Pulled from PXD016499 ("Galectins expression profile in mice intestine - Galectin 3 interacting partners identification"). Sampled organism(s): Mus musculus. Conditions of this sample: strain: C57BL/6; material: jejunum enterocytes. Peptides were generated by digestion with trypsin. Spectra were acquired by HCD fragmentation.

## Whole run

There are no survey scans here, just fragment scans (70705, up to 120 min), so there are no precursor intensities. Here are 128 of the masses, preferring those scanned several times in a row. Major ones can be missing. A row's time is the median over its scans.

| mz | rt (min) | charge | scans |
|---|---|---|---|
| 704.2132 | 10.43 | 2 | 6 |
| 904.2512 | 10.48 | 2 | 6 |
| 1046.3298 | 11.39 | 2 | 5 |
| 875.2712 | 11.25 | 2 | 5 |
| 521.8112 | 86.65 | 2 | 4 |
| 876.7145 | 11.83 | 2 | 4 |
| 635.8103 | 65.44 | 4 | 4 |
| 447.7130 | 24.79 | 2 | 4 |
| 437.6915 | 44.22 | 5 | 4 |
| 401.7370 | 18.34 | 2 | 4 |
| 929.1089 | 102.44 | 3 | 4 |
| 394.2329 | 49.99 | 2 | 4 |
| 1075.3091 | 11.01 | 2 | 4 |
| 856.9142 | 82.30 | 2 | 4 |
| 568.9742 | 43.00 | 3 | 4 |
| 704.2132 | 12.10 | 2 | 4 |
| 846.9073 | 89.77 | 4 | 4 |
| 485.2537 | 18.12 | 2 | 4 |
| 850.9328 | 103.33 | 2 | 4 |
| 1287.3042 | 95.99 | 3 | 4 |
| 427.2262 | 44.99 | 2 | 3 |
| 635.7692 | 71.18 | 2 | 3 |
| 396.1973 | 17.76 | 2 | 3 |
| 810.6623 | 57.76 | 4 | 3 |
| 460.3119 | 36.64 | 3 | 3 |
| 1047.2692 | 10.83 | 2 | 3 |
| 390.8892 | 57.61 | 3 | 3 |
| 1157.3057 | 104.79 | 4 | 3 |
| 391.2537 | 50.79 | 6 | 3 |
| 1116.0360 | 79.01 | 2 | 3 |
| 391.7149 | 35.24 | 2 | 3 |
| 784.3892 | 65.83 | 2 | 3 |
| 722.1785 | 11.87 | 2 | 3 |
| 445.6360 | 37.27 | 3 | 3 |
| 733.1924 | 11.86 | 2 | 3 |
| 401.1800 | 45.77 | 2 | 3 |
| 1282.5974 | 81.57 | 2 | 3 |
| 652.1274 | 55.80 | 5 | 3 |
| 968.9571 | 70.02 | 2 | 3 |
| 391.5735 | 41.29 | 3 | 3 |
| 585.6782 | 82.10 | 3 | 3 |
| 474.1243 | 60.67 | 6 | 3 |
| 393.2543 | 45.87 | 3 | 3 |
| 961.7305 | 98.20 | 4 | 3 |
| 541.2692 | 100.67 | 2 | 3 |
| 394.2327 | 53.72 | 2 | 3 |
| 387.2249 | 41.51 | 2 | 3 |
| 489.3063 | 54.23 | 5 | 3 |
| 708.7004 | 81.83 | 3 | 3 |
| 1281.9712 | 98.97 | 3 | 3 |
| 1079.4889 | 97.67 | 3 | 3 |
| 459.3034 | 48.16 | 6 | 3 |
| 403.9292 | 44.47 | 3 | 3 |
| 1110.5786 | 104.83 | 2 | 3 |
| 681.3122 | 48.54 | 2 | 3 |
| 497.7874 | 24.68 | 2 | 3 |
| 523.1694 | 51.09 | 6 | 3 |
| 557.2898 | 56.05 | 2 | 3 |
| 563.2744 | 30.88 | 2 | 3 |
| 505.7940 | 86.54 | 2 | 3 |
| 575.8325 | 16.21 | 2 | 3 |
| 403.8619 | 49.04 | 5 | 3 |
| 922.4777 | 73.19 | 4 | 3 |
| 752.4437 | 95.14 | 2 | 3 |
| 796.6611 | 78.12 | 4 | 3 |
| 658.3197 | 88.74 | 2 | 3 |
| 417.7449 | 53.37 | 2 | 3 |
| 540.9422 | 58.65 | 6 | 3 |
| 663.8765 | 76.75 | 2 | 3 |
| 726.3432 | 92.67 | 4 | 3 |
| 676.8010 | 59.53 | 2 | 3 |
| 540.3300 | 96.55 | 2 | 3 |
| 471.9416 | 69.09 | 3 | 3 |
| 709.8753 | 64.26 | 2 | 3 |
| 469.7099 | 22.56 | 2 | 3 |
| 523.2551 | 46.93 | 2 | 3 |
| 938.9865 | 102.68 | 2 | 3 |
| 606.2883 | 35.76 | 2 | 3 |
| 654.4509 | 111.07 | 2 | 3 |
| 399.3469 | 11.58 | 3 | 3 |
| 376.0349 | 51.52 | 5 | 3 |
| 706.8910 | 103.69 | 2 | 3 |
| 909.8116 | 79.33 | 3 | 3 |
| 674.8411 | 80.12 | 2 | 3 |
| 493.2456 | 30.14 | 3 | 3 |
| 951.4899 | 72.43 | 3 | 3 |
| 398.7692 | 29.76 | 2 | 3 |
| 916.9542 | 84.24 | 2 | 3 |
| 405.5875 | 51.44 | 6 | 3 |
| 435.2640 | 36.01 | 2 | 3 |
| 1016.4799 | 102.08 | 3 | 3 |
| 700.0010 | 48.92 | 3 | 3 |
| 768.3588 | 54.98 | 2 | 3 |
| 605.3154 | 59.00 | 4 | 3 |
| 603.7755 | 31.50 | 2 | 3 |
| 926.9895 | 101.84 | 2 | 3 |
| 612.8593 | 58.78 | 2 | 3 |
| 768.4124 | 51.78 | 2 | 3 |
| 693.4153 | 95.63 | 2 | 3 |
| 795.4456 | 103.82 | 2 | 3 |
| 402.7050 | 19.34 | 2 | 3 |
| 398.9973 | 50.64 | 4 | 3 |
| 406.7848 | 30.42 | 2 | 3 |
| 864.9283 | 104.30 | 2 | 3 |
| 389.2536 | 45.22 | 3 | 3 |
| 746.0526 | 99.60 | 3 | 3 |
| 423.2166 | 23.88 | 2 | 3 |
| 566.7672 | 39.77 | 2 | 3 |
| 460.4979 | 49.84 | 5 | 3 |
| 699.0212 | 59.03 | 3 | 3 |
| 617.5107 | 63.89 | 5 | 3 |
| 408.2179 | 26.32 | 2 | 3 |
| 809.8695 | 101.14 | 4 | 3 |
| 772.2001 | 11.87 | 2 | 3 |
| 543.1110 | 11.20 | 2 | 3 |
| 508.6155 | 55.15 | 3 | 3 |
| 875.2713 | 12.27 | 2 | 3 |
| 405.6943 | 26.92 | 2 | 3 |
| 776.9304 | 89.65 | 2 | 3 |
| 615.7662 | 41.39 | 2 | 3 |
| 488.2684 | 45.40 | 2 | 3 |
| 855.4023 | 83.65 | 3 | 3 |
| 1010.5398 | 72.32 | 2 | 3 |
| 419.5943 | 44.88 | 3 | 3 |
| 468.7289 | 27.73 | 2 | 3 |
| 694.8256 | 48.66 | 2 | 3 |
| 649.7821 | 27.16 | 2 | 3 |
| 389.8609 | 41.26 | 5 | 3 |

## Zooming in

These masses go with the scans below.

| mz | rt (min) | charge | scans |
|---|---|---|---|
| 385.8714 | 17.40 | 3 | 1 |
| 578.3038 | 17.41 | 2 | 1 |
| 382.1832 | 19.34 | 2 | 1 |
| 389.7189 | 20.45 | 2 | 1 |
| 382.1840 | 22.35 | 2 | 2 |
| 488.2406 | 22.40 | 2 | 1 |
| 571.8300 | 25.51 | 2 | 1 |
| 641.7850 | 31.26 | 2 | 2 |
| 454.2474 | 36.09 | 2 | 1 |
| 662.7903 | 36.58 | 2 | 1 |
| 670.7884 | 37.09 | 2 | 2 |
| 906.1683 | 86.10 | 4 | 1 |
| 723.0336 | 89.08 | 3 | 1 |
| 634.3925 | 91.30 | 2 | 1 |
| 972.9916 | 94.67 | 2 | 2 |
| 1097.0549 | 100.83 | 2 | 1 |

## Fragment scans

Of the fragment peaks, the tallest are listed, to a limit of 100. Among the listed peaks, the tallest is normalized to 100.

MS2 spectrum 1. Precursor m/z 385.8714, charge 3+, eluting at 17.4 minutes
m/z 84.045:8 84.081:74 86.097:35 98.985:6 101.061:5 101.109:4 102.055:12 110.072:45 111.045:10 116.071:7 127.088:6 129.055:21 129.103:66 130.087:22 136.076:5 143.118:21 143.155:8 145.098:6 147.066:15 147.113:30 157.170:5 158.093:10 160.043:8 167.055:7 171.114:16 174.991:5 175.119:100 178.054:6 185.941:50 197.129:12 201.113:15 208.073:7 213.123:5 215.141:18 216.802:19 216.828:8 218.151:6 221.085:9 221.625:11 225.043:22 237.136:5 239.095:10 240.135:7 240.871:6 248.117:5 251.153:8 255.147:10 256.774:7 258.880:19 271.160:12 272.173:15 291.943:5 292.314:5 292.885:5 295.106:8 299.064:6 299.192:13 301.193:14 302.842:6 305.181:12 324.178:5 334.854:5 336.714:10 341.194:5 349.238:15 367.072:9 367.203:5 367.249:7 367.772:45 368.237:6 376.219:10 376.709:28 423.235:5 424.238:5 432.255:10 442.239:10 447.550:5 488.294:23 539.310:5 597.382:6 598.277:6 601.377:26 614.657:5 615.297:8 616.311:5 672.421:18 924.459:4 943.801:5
Identified fragments: 84.081 [imm K-NH3], 129.103 [y1-H2O], 110.072 [imm H], 86.097 [imm L/I], 147.113 [y1], 130.087 [y1-NH3], 305.181 [y3], 102.055 [imm E], 271.160 [y5²⁺], 221.625 [y4²⁺], 442.239 [y4], 84.045 [imm E-H2O], 615.297 [b5], 240.135 [b2-H2O], 218.151 [y2], 598.277 [b5-NH3], 424.238 [y4-H2O], 101.109 [a1]
Peptide candidates:
  KELEDVHSAK (prob. 0.98)

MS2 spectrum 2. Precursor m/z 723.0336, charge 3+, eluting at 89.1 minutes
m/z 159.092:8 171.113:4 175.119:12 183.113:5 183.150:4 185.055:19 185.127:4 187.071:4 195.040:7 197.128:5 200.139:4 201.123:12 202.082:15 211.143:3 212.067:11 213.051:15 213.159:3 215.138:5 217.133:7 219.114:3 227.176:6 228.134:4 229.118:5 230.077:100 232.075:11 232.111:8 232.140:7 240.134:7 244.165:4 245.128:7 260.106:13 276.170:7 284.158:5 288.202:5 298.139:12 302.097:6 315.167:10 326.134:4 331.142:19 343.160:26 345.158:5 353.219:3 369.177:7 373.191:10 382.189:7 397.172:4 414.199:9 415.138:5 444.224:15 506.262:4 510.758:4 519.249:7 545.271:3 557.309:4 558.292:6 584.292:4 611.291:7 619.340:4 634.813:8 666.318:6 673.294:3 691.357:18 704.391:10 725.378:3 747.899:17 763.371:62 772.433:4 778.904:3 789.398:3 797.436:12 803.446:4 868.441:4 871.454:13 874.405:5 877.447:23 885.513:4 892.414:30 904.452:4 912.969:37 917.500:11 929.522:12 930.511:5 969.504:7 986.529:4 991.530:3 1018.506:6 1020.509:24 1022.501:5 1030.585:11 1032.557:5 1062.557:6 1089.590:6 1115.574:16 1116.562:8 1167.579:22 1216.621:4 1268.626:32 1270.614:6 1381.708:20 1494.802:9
Identified fragments: 230.077 [b2], 763.371 [y7], 912.969 [y16²⁺], 1268.626 [y11], 892.414 [y8], 343.160 [b3], 1020.509 [y9], 877.447 [y15²⁺], 1167.579 [y10], 1381.708 [y12], 331.142 [internal AC(+57.02)V], 691.357 [y12²⁺], 747.899 [y13²⁺], 213.051 [b2-NH3], 202.082 [a2], 444.224 [internal IAC(+57.02)V], 260.106 [internal C(+57.02)V], 797.436 [y14²⁺], 175.119 [y1], 212.067 [b2-H2O], 232.075 [internal AC(+57.02)], 315.167 [a3], 373.191 [internal C(+57.02)VI], 1494.802 [y13], 414.199 [b4], 232.111 [internal C(+57.02)V-CO], 634.813 [y11²⁺], 519.249 [y5], 969.504 [y17²⁺], 232.140 [y2], 276.170 [internal FK], 217.133 [internal PF-CO], 382.189 [y7²⁺], 245.128 [internal PF], 227.176 [internal IL], 666.318 [y6], 345.158 [internal IAC(+57.02)], 874.405 [y8-H2O], 215.138 [internal LT], 197.128 [internal LT-H2O], 326.134 [b3-NH3], 904.452 [y16-NH3²⁺], 187.071 [internal EG], 397.172 [b4-NH3], 200.139 [internal NI-CO], 584.292 [y10²⁺], 510.758 [y9²⁺], 868.441 [y15-H2O²⁺], 506.262 [internal TFKE], 228.134 [internal NI], 185.127 [internal IA], 673.294 [b6], 213.159 [internal VI]
Peptide candidates:
  DNIAC(+57.02)VILTFKEPFGTEGR (prob. 0.99)

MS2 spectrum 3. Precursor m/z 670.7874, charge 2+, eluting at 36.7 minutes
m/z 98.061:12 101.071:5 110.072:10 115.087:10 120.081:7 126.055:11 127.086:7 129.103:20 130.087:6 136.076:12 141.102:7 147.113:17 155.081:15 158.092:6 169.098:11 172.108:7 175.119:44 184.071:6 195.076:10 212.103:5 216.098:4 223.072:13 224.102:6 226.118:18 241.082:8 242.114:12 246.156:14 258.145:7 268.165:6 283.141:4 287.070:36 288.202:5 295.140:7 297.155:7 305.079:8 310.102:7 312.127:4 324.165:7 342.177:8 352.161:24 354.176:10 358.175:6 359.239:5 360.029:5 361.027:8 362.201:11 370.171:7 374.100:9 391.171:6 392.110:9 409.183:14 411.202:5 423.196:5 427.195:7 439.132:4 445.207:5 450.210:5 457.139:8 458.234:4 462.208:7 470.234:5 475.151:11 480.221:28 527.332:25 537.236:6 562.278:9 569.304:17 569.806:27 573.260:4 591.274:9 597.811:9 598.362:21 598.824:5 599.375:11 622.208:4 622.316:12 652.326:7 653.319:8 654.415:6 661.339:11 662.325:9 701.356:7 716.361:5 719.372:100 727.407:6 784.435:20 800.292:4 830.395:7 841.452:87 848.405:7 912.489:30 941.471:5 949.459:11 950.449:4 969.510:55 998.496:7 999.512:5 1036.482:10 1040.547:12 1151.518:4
Identified fragments: 719.372 [y6], 287.070 [b2-H2O], 129.103 [y1-H2O], 147.113 [y1], 136.076 [imm Y], 622.316 [y5], 475.151 [b4-H2O], 362.201 [y3], 949.459 [y8], 1036.482 [y9], 392.110 [b3], 374.100 [b3-H2O], 305.079 [b2], 241.082 [b2-CH4SO], 830.395 [y7-H2O], 848.405 [y7], 258.145 [y2-NH3], 701.356 [y6-H2O], 358.175 [internal PPY], 130.087 [y1-NH3], 445.207 [internal PPYS], 101.071 [imm Q], 622.208 [b5], 1151.518 [y10], 573.260 [internal PPYSQ]
Peptide candidates:
  (+42.01)-M(+15.99)DSTEPPYSQK (prob. 0.90)

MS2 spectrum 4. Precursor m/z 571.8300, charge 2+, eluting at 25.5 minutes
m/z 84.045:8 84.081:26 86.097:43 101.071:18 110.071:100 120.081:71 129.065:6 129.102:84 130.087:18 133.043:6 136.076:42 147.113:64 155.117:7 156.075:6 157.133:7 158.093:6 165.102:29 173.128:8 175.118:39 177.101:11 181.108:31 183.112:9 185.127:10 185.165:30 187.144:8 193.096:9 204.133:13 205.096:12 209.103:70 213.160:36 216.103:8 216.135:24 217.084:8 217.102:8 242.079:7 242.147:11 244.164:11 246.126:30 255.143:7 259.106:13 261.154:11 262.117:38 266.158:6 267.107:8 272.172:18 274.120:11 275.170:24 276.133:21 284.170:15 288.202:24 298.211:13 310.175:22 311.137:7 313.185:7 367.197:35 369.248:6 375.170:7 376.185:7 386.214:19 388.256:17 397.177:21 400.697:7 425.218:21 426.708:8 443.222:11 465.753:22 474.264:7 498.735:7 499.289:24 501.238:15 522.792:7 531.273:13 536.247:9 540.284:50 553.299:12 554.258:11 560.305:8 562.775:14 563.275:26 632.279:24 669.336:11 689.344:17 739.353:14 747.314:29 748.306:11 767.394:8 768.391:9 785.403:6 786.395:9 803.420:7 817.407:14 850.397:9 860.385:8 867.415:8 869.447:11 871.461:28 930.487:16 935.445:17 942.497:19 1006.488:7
Identified fragments: 129.102 [y1-H2O], 147.113 [y1], 86.097 [imm L/I], 213.160 [b2], 185.165 [a2], 84.081 [imm K-NH3], 465.753 [y8²⁺], 130.087 [y1-NH3], 101.071 [imm Q], 689.344 [y6], 930.487 [y8], 817.407 [y7], 560.305 [y5], 400.697 [y7-NH3²⁺]
Peptide candidates:
  VLLQEEGARK (prob. 0.90)

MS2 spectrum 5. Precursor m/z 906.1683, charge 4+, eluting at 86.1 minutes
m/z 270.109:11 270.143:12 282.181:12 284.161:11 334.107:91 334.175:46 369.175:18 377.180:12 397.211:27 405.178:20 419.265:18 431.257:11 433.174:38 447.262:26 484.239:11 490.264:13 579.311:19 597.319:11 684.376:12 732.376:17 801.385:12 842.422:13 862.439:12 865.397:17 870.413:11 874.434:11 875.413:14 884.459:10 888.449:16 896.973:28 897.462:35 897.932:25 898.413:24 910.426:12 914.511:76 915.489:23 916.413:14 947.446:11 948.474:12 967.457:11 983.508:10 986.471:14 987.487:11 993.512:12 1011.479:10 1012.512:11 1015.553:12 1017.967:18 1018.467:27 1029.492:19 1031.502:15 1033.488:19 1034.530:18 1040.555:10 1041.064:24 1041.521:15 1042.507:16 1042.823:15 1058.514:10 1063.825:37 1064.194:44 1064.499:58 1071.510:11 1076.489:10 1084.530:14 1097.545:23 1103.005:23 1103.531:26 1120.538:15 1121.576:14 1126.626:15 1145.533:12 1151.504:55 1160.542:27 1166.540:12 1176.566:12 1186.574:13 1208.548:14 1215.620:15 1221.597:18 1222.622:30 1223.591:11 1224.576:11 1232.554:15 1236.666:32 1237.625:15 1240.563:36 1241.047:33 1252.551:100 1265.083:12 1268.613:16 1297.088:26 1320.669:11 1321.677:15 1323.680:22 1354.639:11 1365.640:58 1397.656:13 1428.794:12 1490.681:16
Identified fragments: 334.107 [b3], 433.174 [b4], 1063.825 [y29³⁺], 1240.563 [y22²⁺], 1018.467 [y18²⁺ M+1], 1160.542 [y21²⁺], 1297.088 [y23²⁺], 898.413 [b9-H2O], 1103.005 [y20²⁺], 405.178 [a4], 1029.492 [b10], 579.311 [b6-CH4SO], 1017.967 [y18²⁺], 369.175 [b4-CH4SO], 865.397 [y15-H2O²⁺], 732.376 [y7], 1031.502 [y28³⁺], 916.413 [b9], 1208.548 [y22-CH4SO²⁺], 1186.574 [y11], 282.181 [internal PLA], 1265.083 [y23-CH4SO²⁺], 270.109 [b3-CH4SO], 967.457 [y17²⁺], 431.257 [y4], 484.239 [internal PLADS], 597.319 [internal PLADSI], 1011.479 [b10-H2O]
Peptide candidates:
  M(+15.99)GEVPLADSILC(+57.02)DGLTDAFHNYHM(+15.99)GITAENVAK (prob. 0.90)

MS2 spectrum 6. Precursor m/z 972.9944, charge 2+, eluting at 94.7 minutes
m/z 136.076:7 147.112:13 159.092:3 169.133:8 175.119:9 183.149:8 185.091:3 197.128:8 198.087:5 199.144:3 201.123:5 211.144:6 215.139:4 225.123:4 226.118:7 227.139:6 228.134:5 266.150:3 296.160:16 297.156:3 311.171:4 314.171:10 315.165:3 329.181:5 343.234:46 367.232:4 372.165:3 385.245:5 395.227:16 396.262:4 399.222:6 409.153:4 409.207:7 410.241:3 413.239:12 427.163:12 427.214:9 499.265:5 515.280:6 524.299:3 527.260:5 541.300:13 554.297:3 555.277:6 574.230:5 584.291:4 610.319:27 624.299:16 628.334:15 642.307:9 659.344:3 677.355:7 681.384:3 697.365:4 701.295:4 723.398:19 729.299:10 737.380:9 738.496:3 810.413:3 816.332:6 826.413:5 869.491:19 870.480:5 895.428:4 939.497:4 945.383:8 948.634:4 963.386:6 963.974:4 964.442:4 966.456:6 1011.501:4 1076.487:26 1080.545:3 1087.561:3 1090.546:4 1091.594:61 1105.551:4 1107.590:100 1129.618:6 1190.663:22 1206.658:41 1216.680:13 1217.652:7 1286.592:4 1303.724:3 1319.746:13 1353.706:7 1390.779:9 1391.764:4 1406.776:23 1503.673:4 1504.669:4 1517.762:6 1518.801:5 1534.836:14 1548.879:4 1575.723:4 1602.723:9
Identified fragments: 343.234 [y3], 1076.487 [b9], 869.491 [y8], 147.112 [y1], 1216.680 [y11], 427.163 [b4-H2O], 729.299 [b6], 1602.723 [b14], 945.383 [b8-H2O], 816.332 [b7], 963.386 [b8], 574.230 [b5-H2O], 963.974 [p-H2O²⁺], 1504.669 [b13 M+1], 1503.673 [b13], 659.344 [y6]
Peptide candidates:
  C(+39.99)VTTFHSFLPLC(+57.02)GVPVK (prob. 0.35)
  another sequence or form (prob. 0.65)

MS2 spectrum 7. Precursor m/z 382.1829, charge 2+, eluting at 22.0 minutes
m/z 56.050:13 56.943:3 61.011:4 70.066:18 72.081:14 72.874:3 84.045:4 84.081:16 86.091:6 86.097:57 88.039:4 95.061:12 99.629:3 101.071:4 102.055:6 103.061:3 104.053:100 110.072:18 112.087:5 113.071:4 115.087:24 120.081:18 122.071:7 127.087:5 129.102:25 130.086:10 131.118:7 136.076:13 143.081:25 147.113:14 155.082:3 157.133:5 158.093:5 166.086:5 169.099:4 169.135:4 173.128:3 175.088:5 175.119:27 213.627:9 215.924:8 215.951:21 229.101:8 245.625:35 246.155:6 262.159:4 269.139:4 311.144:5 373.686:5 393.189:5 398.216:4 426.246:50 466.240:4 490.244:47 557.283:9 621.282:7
Identified fragments: 104.053 [imm M], 426.246 [y4-CH4SO], 490.244 [y4], 245.625 [y4²⁺], 175.119 [y1], 143.081 [b2], 115.087 [a2], 70.066 [imm P], 557.283 [y5-CH4SO], 213.627 [y4-CH4SO²⁺], 229.101 [internal MP], 621.282 [y5], 246.155 [y2], 311.144 [y5²⁺], 393.189 [y3], 158.093 [y1-NH3], 112.087 [imm R-NH3]
Peptide candidates:
  AAMPM(+15.99)AR (prob. 0.99)

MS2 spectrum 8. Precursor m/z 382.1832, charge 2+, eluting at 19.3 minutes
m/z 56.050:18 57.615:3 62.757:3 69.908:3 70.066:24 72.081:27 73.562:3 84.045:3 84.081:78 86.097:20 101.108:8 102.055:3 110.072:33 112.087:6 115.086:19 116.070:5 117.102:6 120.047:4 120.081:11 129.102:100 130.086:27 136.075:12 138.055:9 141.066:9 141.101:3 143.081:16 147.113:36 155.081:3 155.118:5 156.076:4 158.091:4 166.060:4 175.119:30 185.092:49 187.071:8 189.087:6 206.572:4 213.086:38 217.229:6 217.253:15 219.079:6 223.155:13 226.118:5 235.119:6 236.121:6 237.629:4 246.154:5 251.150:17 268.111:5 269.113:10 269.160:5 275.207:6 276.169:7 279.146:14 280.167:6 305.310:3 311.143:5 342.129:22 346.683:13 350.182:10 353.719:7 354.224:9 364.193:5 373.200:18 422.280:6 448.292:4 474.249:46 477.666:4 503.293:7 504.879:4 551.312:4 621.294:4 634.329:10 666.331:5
Same precursor as scan 7, but 3 min earlier. A modification may sit on another residue here, which would move the fragments between the two sites. Shared peaks include scan 7's b2, y1, y2 and y5²⁺.
Identified fragments: 474.249 [y4], 175.119 [y1], 70.066 [imm P], 115.086 [a2], 143.081 [b2], 279.146 [y5-CH4SO²⁺], 350.182 [p-CH4SO²⁺], 112.087 [imm R-NH3], 246.154 [y2], 226.118 [b3-CH4SO], 311.143 [y5²⁺], 237.629 [y4²⁺], 158.091 [y1-NH3]
Peptide candidates:
  AAM(+15.99)PMAR (prob. 0.90)

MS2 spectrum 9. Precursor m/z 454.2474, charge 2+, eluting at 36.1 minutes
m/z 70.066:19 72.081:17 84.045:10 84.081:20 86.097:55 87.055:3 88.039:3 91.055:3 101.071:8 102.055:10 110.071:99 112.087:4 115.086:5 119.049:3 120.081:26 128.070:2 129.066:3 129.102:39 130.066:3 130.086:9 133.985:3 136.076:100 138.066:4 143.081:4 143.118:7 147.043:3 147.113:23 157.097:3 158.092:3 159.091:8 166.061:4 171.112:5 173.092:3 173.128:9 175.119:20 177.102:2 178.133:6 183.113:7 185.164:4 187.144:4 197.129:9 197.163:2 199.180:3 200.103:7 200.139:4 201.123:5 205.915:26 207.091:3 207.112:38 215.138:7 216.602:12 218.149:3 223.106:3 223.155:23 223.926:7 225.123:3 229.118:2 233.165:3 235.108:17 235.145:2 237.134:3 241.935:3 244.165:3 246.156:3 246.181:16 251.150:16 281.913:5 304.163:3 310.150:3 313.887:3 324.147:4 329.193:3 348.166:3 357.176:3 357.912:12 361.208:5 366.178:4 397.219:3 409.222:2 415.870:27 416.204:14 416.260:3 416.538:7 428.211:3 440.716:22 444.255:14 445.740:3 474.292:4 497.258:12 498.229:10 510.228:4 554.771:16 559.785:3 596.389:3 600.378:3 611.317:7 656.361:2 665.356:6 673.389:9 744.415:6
Identified fragments: 136.076 [imm Y], 86.097 [imm L/I], 129.102 [y1-H2O], 207.112 [a2], 147.113 [y1], 84.081 [imm K-NH3], 235.108 [b2], 72.081 [imm V], 246.181 [y2], 84.045 [imm Q-NH3], 130.086 [y1-NH3], 673.389 [y6], 101.071 [imm Q], 361.208 [y3], 474.292 [y4], 428.211 [internal AQLD], 357.176 [internal QLD], 88.039 [imm D], 656.361 [y6-NH3]
Peptide candidates:
  YAAQLDVK (prob. 0.99)

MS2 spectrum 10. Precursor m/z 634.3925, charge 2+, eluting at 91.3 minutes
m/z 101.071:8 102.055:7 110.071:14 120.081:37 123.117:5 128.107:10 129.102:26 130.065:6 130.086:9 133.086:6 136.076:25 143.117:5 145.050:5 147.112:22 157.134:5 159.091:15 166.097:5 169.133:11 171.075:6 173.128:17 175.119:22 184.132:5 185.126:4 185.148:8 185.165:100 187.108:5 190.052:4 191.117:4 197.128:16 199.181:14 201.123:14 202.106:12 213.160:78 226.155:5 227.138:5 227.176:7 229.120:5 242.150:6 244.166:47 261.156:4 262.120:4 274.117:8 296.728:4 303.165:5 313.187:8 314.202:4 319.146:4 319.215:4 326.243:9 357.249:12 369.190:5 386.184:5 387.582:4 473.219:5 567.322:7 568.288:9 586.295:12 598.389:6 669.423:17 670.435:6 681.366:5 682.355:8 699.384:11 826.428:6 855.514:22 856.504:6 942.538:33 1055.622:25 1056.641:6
Identified fragments: 185.165 [a2], 213.160 [b2], 244.166 [y2], 942.538 [y8], 129.102 [y1-H2O], 1055.622 [y9], 855.514 [y7], 147.112 [y1], 173.128 [internal LS-CO], 669.423 [y6], 159.091 [imm W], 201.123 [internal LS], 199.181 [internal LL-CO], 357.249 [y3], 326.243 [b3], 130.086 [y1-NH3], 313.187 [internal AQL], 274.117 [internal SW], 101.071 [imm Q], 227.176 [internal LL], 598.389 [y5], 242.150 [internal QL], 227.138 [y2-NH3], 226.155 [y2-H2O], 386.184 [internal WAQ]
Peptide candidates:
  VLLSWAQLLPK (prob. 0.99)

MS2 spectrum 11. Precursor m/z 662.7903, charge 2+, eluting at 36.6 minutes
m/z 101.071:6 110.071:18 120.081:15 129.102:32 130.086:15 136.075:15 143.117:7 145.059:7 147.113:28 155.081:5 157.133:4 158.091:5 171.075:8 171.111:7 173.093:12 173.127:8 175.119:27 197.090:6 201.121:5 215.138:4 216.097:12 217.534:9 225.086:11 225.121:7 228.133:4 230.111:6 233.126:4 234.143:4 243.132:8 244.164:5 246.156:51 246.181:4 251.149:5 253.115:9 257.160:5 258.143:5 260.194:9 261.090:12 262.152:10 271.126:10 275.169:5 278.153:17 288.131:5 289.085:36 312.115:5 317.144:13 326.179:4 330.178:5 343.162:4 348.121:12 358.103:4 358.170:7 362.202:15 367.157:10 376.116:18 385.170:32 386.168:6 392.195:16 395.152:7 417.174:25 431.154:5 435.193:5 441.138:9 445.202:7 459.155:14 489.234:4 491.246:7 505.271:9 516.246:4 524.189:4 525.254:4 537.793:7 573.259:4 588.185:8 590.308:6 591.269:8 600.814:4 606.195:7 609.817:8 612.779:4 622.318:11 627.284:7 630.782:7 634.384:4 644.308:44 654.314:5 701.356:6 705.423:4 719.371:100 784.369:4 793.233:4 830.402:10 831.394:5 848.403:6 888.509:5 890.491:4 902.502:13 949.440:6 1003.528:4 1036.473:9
Relative to scan 3, this peptide measures about 15.99 Da lighter. The peaks in common include scan 3's y1, y3, y5 and y6. Moved by the same mass: that scan's b2 to 289.085, b3 to 376.116.
Identified fragments: 719.371 [y6], 289.085 [b2], 129.102 [y1-H2O], 147.113 [y1], 376.116 [b3], 362.202 [y3], 130.086 [y1-NH3], 136.075 [imm Y], 459.155 [b4-H2O], 348.121 [a3], 261.090 [a2], 622.318 [y5], 830.402 [y7-H2O], 701.356 [y6-H2O], 101.071 [imm Q], 258.143 [y2-NH3], 275.169 [y2], 257.160 [y2-H2O], 358.103 [b3-H2O]
Peptide candidates:
  (+42.01)-MDSTEPPYSQK (prob. 0.85)
  another sequence or form (prob. 0.15)

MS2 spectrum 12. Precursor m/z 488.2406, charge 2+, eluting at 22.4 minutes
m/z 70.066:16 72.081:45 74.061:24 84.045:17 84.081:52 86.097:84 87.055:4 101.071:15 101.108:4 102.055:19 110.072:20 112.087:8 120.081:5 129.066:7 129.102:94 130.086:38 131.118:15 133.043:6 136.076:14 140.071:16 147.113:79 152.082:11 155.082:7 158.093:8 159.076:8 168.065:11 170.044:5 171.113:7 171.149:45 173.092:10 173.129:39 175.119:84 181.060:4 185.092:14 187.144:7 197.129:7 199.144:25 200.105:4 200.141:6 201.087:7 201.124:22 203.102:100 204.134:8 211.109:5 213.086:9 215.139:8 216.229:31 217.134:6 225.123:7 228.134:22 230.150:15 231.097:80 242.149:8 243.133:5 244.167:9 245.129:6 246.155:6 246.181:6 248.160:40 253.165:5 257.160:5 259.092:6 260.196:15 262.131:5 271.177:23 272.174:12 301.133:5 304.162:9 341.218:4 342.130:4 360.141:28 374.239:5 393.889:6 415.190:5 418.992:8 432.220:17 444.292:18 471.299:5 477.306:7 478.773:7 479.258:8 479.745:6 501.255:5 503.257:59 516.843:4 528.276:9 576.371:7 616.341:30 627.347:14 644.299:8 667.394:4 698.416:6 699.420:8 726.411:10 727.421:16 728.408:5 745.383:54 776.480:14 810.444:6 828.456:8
Identified fragments: 203.102 [a2], 86.097 [imm L/I], 175.119 [y1], 231.097 [b2], 503.257 [y4], 745.383 [y6], 616.341 [y5], 360.141 [b3], 74.061 [a1], 102.055 [imm E], 84.045 [imm E-H2O], 432.220 [y3], 101.071 [imm Q], 304.162 [y2], 213.086 [b2-H2O], 158.093 [y1-NH3], 112.087 [imm R-NH3], 415.190 [y3-NH3], 342.130 [b3-H2O]
Peptide candidates:
  TEEIAQER (prob. 0.99)

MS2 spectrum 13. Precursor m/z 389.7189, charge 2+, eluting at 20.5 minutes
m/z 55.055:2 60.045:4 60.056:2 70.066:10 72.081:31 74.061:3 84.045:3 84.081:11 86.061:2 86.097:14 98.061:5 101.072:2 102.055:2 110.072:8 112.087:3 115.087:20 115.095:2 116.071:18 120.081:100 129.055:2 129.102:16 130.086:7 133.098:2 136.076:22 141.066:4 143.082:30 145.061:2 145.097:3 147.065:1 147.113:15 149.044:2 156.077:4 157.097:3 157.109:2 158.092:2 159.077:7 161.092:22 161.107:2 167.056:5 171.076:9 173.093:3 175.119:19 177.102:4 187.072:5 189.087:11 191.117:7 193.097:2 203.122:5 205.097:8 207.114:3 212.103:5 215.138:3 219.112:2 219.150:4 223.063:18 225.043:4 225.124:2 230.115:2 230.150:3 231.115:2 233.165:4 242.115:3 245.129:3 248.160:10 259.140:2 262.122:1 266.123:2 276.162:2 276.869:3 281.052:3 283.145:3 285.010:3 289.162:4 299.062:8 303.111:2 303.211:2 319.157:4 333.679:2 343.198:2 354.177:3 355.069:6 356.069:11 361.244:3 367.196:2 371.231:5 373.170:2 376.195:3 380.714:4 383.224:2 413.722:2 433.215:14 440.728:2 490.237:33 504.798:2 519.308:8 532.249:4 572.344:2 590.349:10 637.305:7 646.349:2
Identified fragments: 161.092 [a2], 129.102 [y1-H2O], 147.113 [y1], 86.097 [imm L/I], 189.087 [b2], 84.081 [imm K-NH3], 248.160 [y2], 590.349 [y6], 171.076 [b2-H2O], 519.308 [y5], 130.086 [y1-NH3], 380.714 [p-H2O²⁺], 60.045 [a1], 242.115 [b3-H2O], 361.244 [y3], 230.150 [y2-H2O], 74.061 [imm T], 572.344 [y6-H2O]
Peptide candidates:
  STASALTK (prob. 0.99)

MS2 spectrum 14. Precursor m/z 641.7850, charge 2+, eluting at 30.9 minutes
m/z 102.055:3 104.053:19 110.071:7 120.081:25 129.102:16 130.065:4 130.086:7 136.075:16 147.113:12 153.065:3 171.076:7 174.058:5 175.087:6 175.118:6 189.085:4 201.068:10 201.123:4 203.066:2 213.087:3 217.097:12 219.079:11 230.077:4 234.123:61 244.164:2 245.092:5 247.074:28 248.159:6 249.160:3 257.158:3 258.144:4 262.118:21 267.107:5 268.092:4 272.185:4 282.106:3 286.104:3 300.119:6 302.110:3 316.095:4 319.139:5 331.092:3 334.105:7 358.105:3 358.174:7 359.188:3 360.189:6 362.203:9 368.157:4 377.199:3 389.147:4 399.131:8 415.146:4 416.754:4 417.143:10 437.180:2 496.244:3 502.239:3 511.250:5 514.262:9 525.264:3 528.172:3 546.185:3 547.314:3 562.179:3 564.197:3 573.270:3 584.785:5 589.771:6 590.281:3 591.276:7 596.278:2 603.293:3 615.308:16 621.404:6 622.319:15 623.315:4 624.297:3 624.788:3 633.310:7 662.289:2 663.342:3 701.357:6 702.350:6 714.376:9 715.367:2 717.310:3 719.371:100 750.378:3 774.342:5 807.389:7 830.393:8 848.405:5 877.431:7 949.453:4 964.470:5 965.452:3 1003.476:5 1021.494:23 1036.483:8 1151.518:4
Against scan 11, this peptide measures about 42.01 Da lighter. Shared peaks include that scan's y1, y3, y5 and y6. Shifted by that mass: scan 11's b2 to 247.074, b3 to 334.105.
Identified fragments: 719.371 [y6], 247.074 [b2], 104.053 [imm M], 136.075 [imm Y], 129.102 [y1-H2O], 622.319 [y5], 147.113 [y1], 219.079 [a2], 417.143 [b4-H2O], 362.203 [y3], 1036.483 [y9], 830.393 [y7-H2O], 130.086 [y1-NH3], 334.105 [b3], 358.174 [internal PPY], 702.350 [y6-NH3], 701.357 [y6-H2O], 360.189 [y6²⁺], 848.405 [y7], 258.144 [y2-NH3], 1151.518 [y10], 949.453 [y8], 316.095 [b3-H2O], 546.185 [b5-H2O], 102.055 [imm E], 525.264 [y4], 257.158 [y2-H2O], 564.197 [b5]
Peptide candidates:
  MDSTEPPYSQK (prob. 0.99)
Another precursor seems to contribute: NFGSYVTHETK, charge 2, m/z 641.81; its peaks: 248.159 [y2], 262.118 [b2], 319.139 [b3], 377.199 [y3], 514.262 [y4], 615.308 [y5], 714.376 [y6], 964.470 [y8], 1021.494 [y9]

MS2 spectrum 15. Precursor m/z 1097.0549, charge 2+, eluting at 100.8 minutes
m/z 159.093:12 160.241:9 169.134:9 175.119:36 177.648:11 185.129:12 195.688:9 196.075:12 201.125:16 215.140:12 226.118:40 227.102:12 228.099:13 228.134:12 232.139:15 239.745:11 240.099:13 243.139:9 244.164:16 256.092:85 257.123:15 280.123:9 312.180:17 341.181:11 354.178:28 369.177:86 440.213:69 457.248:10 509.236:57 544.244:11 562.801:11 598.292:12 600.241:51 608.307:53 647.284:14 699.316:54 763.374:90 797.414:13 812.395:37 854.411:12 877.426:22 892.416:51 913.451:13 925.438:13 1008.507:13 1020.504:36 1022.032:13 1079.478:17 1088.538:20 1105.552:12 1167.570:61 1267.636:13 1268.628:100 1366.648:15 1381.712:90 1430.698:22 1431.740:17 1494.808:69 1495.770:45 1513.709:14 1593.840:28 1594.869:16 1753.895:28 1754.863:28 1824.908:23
Against scan 2, the neutral mass is about 26.02 Da heavier. Shared peaks include scan 2's y2, y7, y8, y9, y10, y11, y12 and y13. Shifted by that mass: that scan's b2 to 256.092, b3 to 369.177, b4 to 440.213, b6 to 699.316.
Identified fragments: 1268.628 [y11], 763.374 [y7], 1381.712 [y12], 369.177 [b3], 256.092 [b2], 1494.808 [y13], 440.213 [b4], 1167.570 [y10], 699.316 [b6], 600.241 [b5], 892.416 [y8], 812.395 [b7], 175.119 [y1], 1020.504 [y9], 1753.895 [y15], 1593.840 [y14], 1824.908 [y16], 1088.538 [p-NH3²⁺], 232.139 [y2], 1008.507 [b9-H2O], 228.099 [a2], 215.140 [internal LT], 227.102 [internal EP], 185.129 [internal IA], 228.134 [internal NI], 341.181 [a3]
Peptide candidates:
  (+26.02)-DNIAC(+57.02)VILTFKEPFGTEGR (prob. 0.90)

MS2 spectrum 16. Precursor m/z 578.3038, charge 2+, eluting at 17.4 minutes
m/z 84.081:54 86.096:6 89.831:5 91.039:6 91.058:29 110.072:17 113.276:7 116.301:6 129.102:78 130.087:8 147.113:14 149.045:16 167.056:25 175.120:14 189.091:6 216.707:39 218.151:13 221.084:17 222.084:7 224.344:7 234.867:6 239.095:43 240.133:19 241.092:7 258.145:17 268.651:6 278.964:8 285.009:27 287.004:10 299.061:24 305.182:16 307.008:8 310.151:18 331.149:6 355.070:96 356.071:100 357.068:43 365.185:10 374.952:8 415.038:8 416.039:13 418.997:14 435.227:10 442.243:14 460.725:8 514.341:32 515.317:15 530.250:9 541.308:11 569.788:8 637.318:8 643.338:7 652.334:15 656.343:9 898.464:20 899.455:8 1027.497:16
Same neutral mass as scan 1, at another charge and at about the same time. Shared peaks include scan 1's y1, y2, y3 and y4.
Identified fragments: 129.102 [y1-H2O], 84.081 [imm K-NH3], 898.464 [y8], 240.133 [b2-H2O], 110.072 [imm H], 258.145 [b2], 305.182 [y3], 1027.497 [y9], 442.243 [y4], 147.113 [y1], 218.151 [y2], 541.308 [y5], 656.343 [y6], 130.087 [y1-NH3], 460.725 [b8-H2O²⁺], 569.788 [p-NH3²⁺], 86.096 [imm L/I]
Peptide candidates:
  KELEDVHSAK (prob. 0.99)

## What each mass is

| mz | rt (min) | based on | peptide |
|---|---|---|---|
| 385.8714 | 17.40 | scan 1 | KELEDVHSAK |
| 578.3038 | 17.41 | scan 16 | KELEDVHSAK |
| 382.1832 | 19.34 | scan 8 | AAM(+15.99)PMAR |
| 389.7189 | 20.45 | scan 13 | STASALTK |
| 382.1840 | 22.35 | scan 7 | AAMPM(+15.99)AR |
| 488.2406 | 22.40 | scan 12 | TEEIAQER |
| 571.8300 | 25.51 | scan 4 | VLLQEEGARK |
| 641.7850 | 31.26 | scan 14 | MDSTEPPYSQK |
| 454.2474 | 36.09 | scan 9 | YAAQLDVK |
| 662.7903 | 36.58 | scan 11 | (+42.01)-MDSTEPPYSQK |
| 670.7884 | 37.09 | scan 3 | (+42.01)-M(+15.99)DSTEPPYSQK |
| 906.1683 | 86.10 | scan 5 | M(+15.99)GEVPLADSILC(+57.02)DGLTDAFHNYHM(+15.99)GITAENVAK |
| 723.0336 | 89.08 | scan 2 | DNIAC(+57.02)VILTFKEPFGTEGR |
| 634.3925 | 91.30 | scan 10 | VLLSWAQLLPK |
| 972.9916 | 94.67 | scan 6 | C(+39.99)VTTFHSFLPLC(+57.02)GVPVK (only a guess) |
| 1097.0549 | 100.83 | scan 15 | (+26.02)-DNIAC(+57.02)VILTFKEPFGTEGR |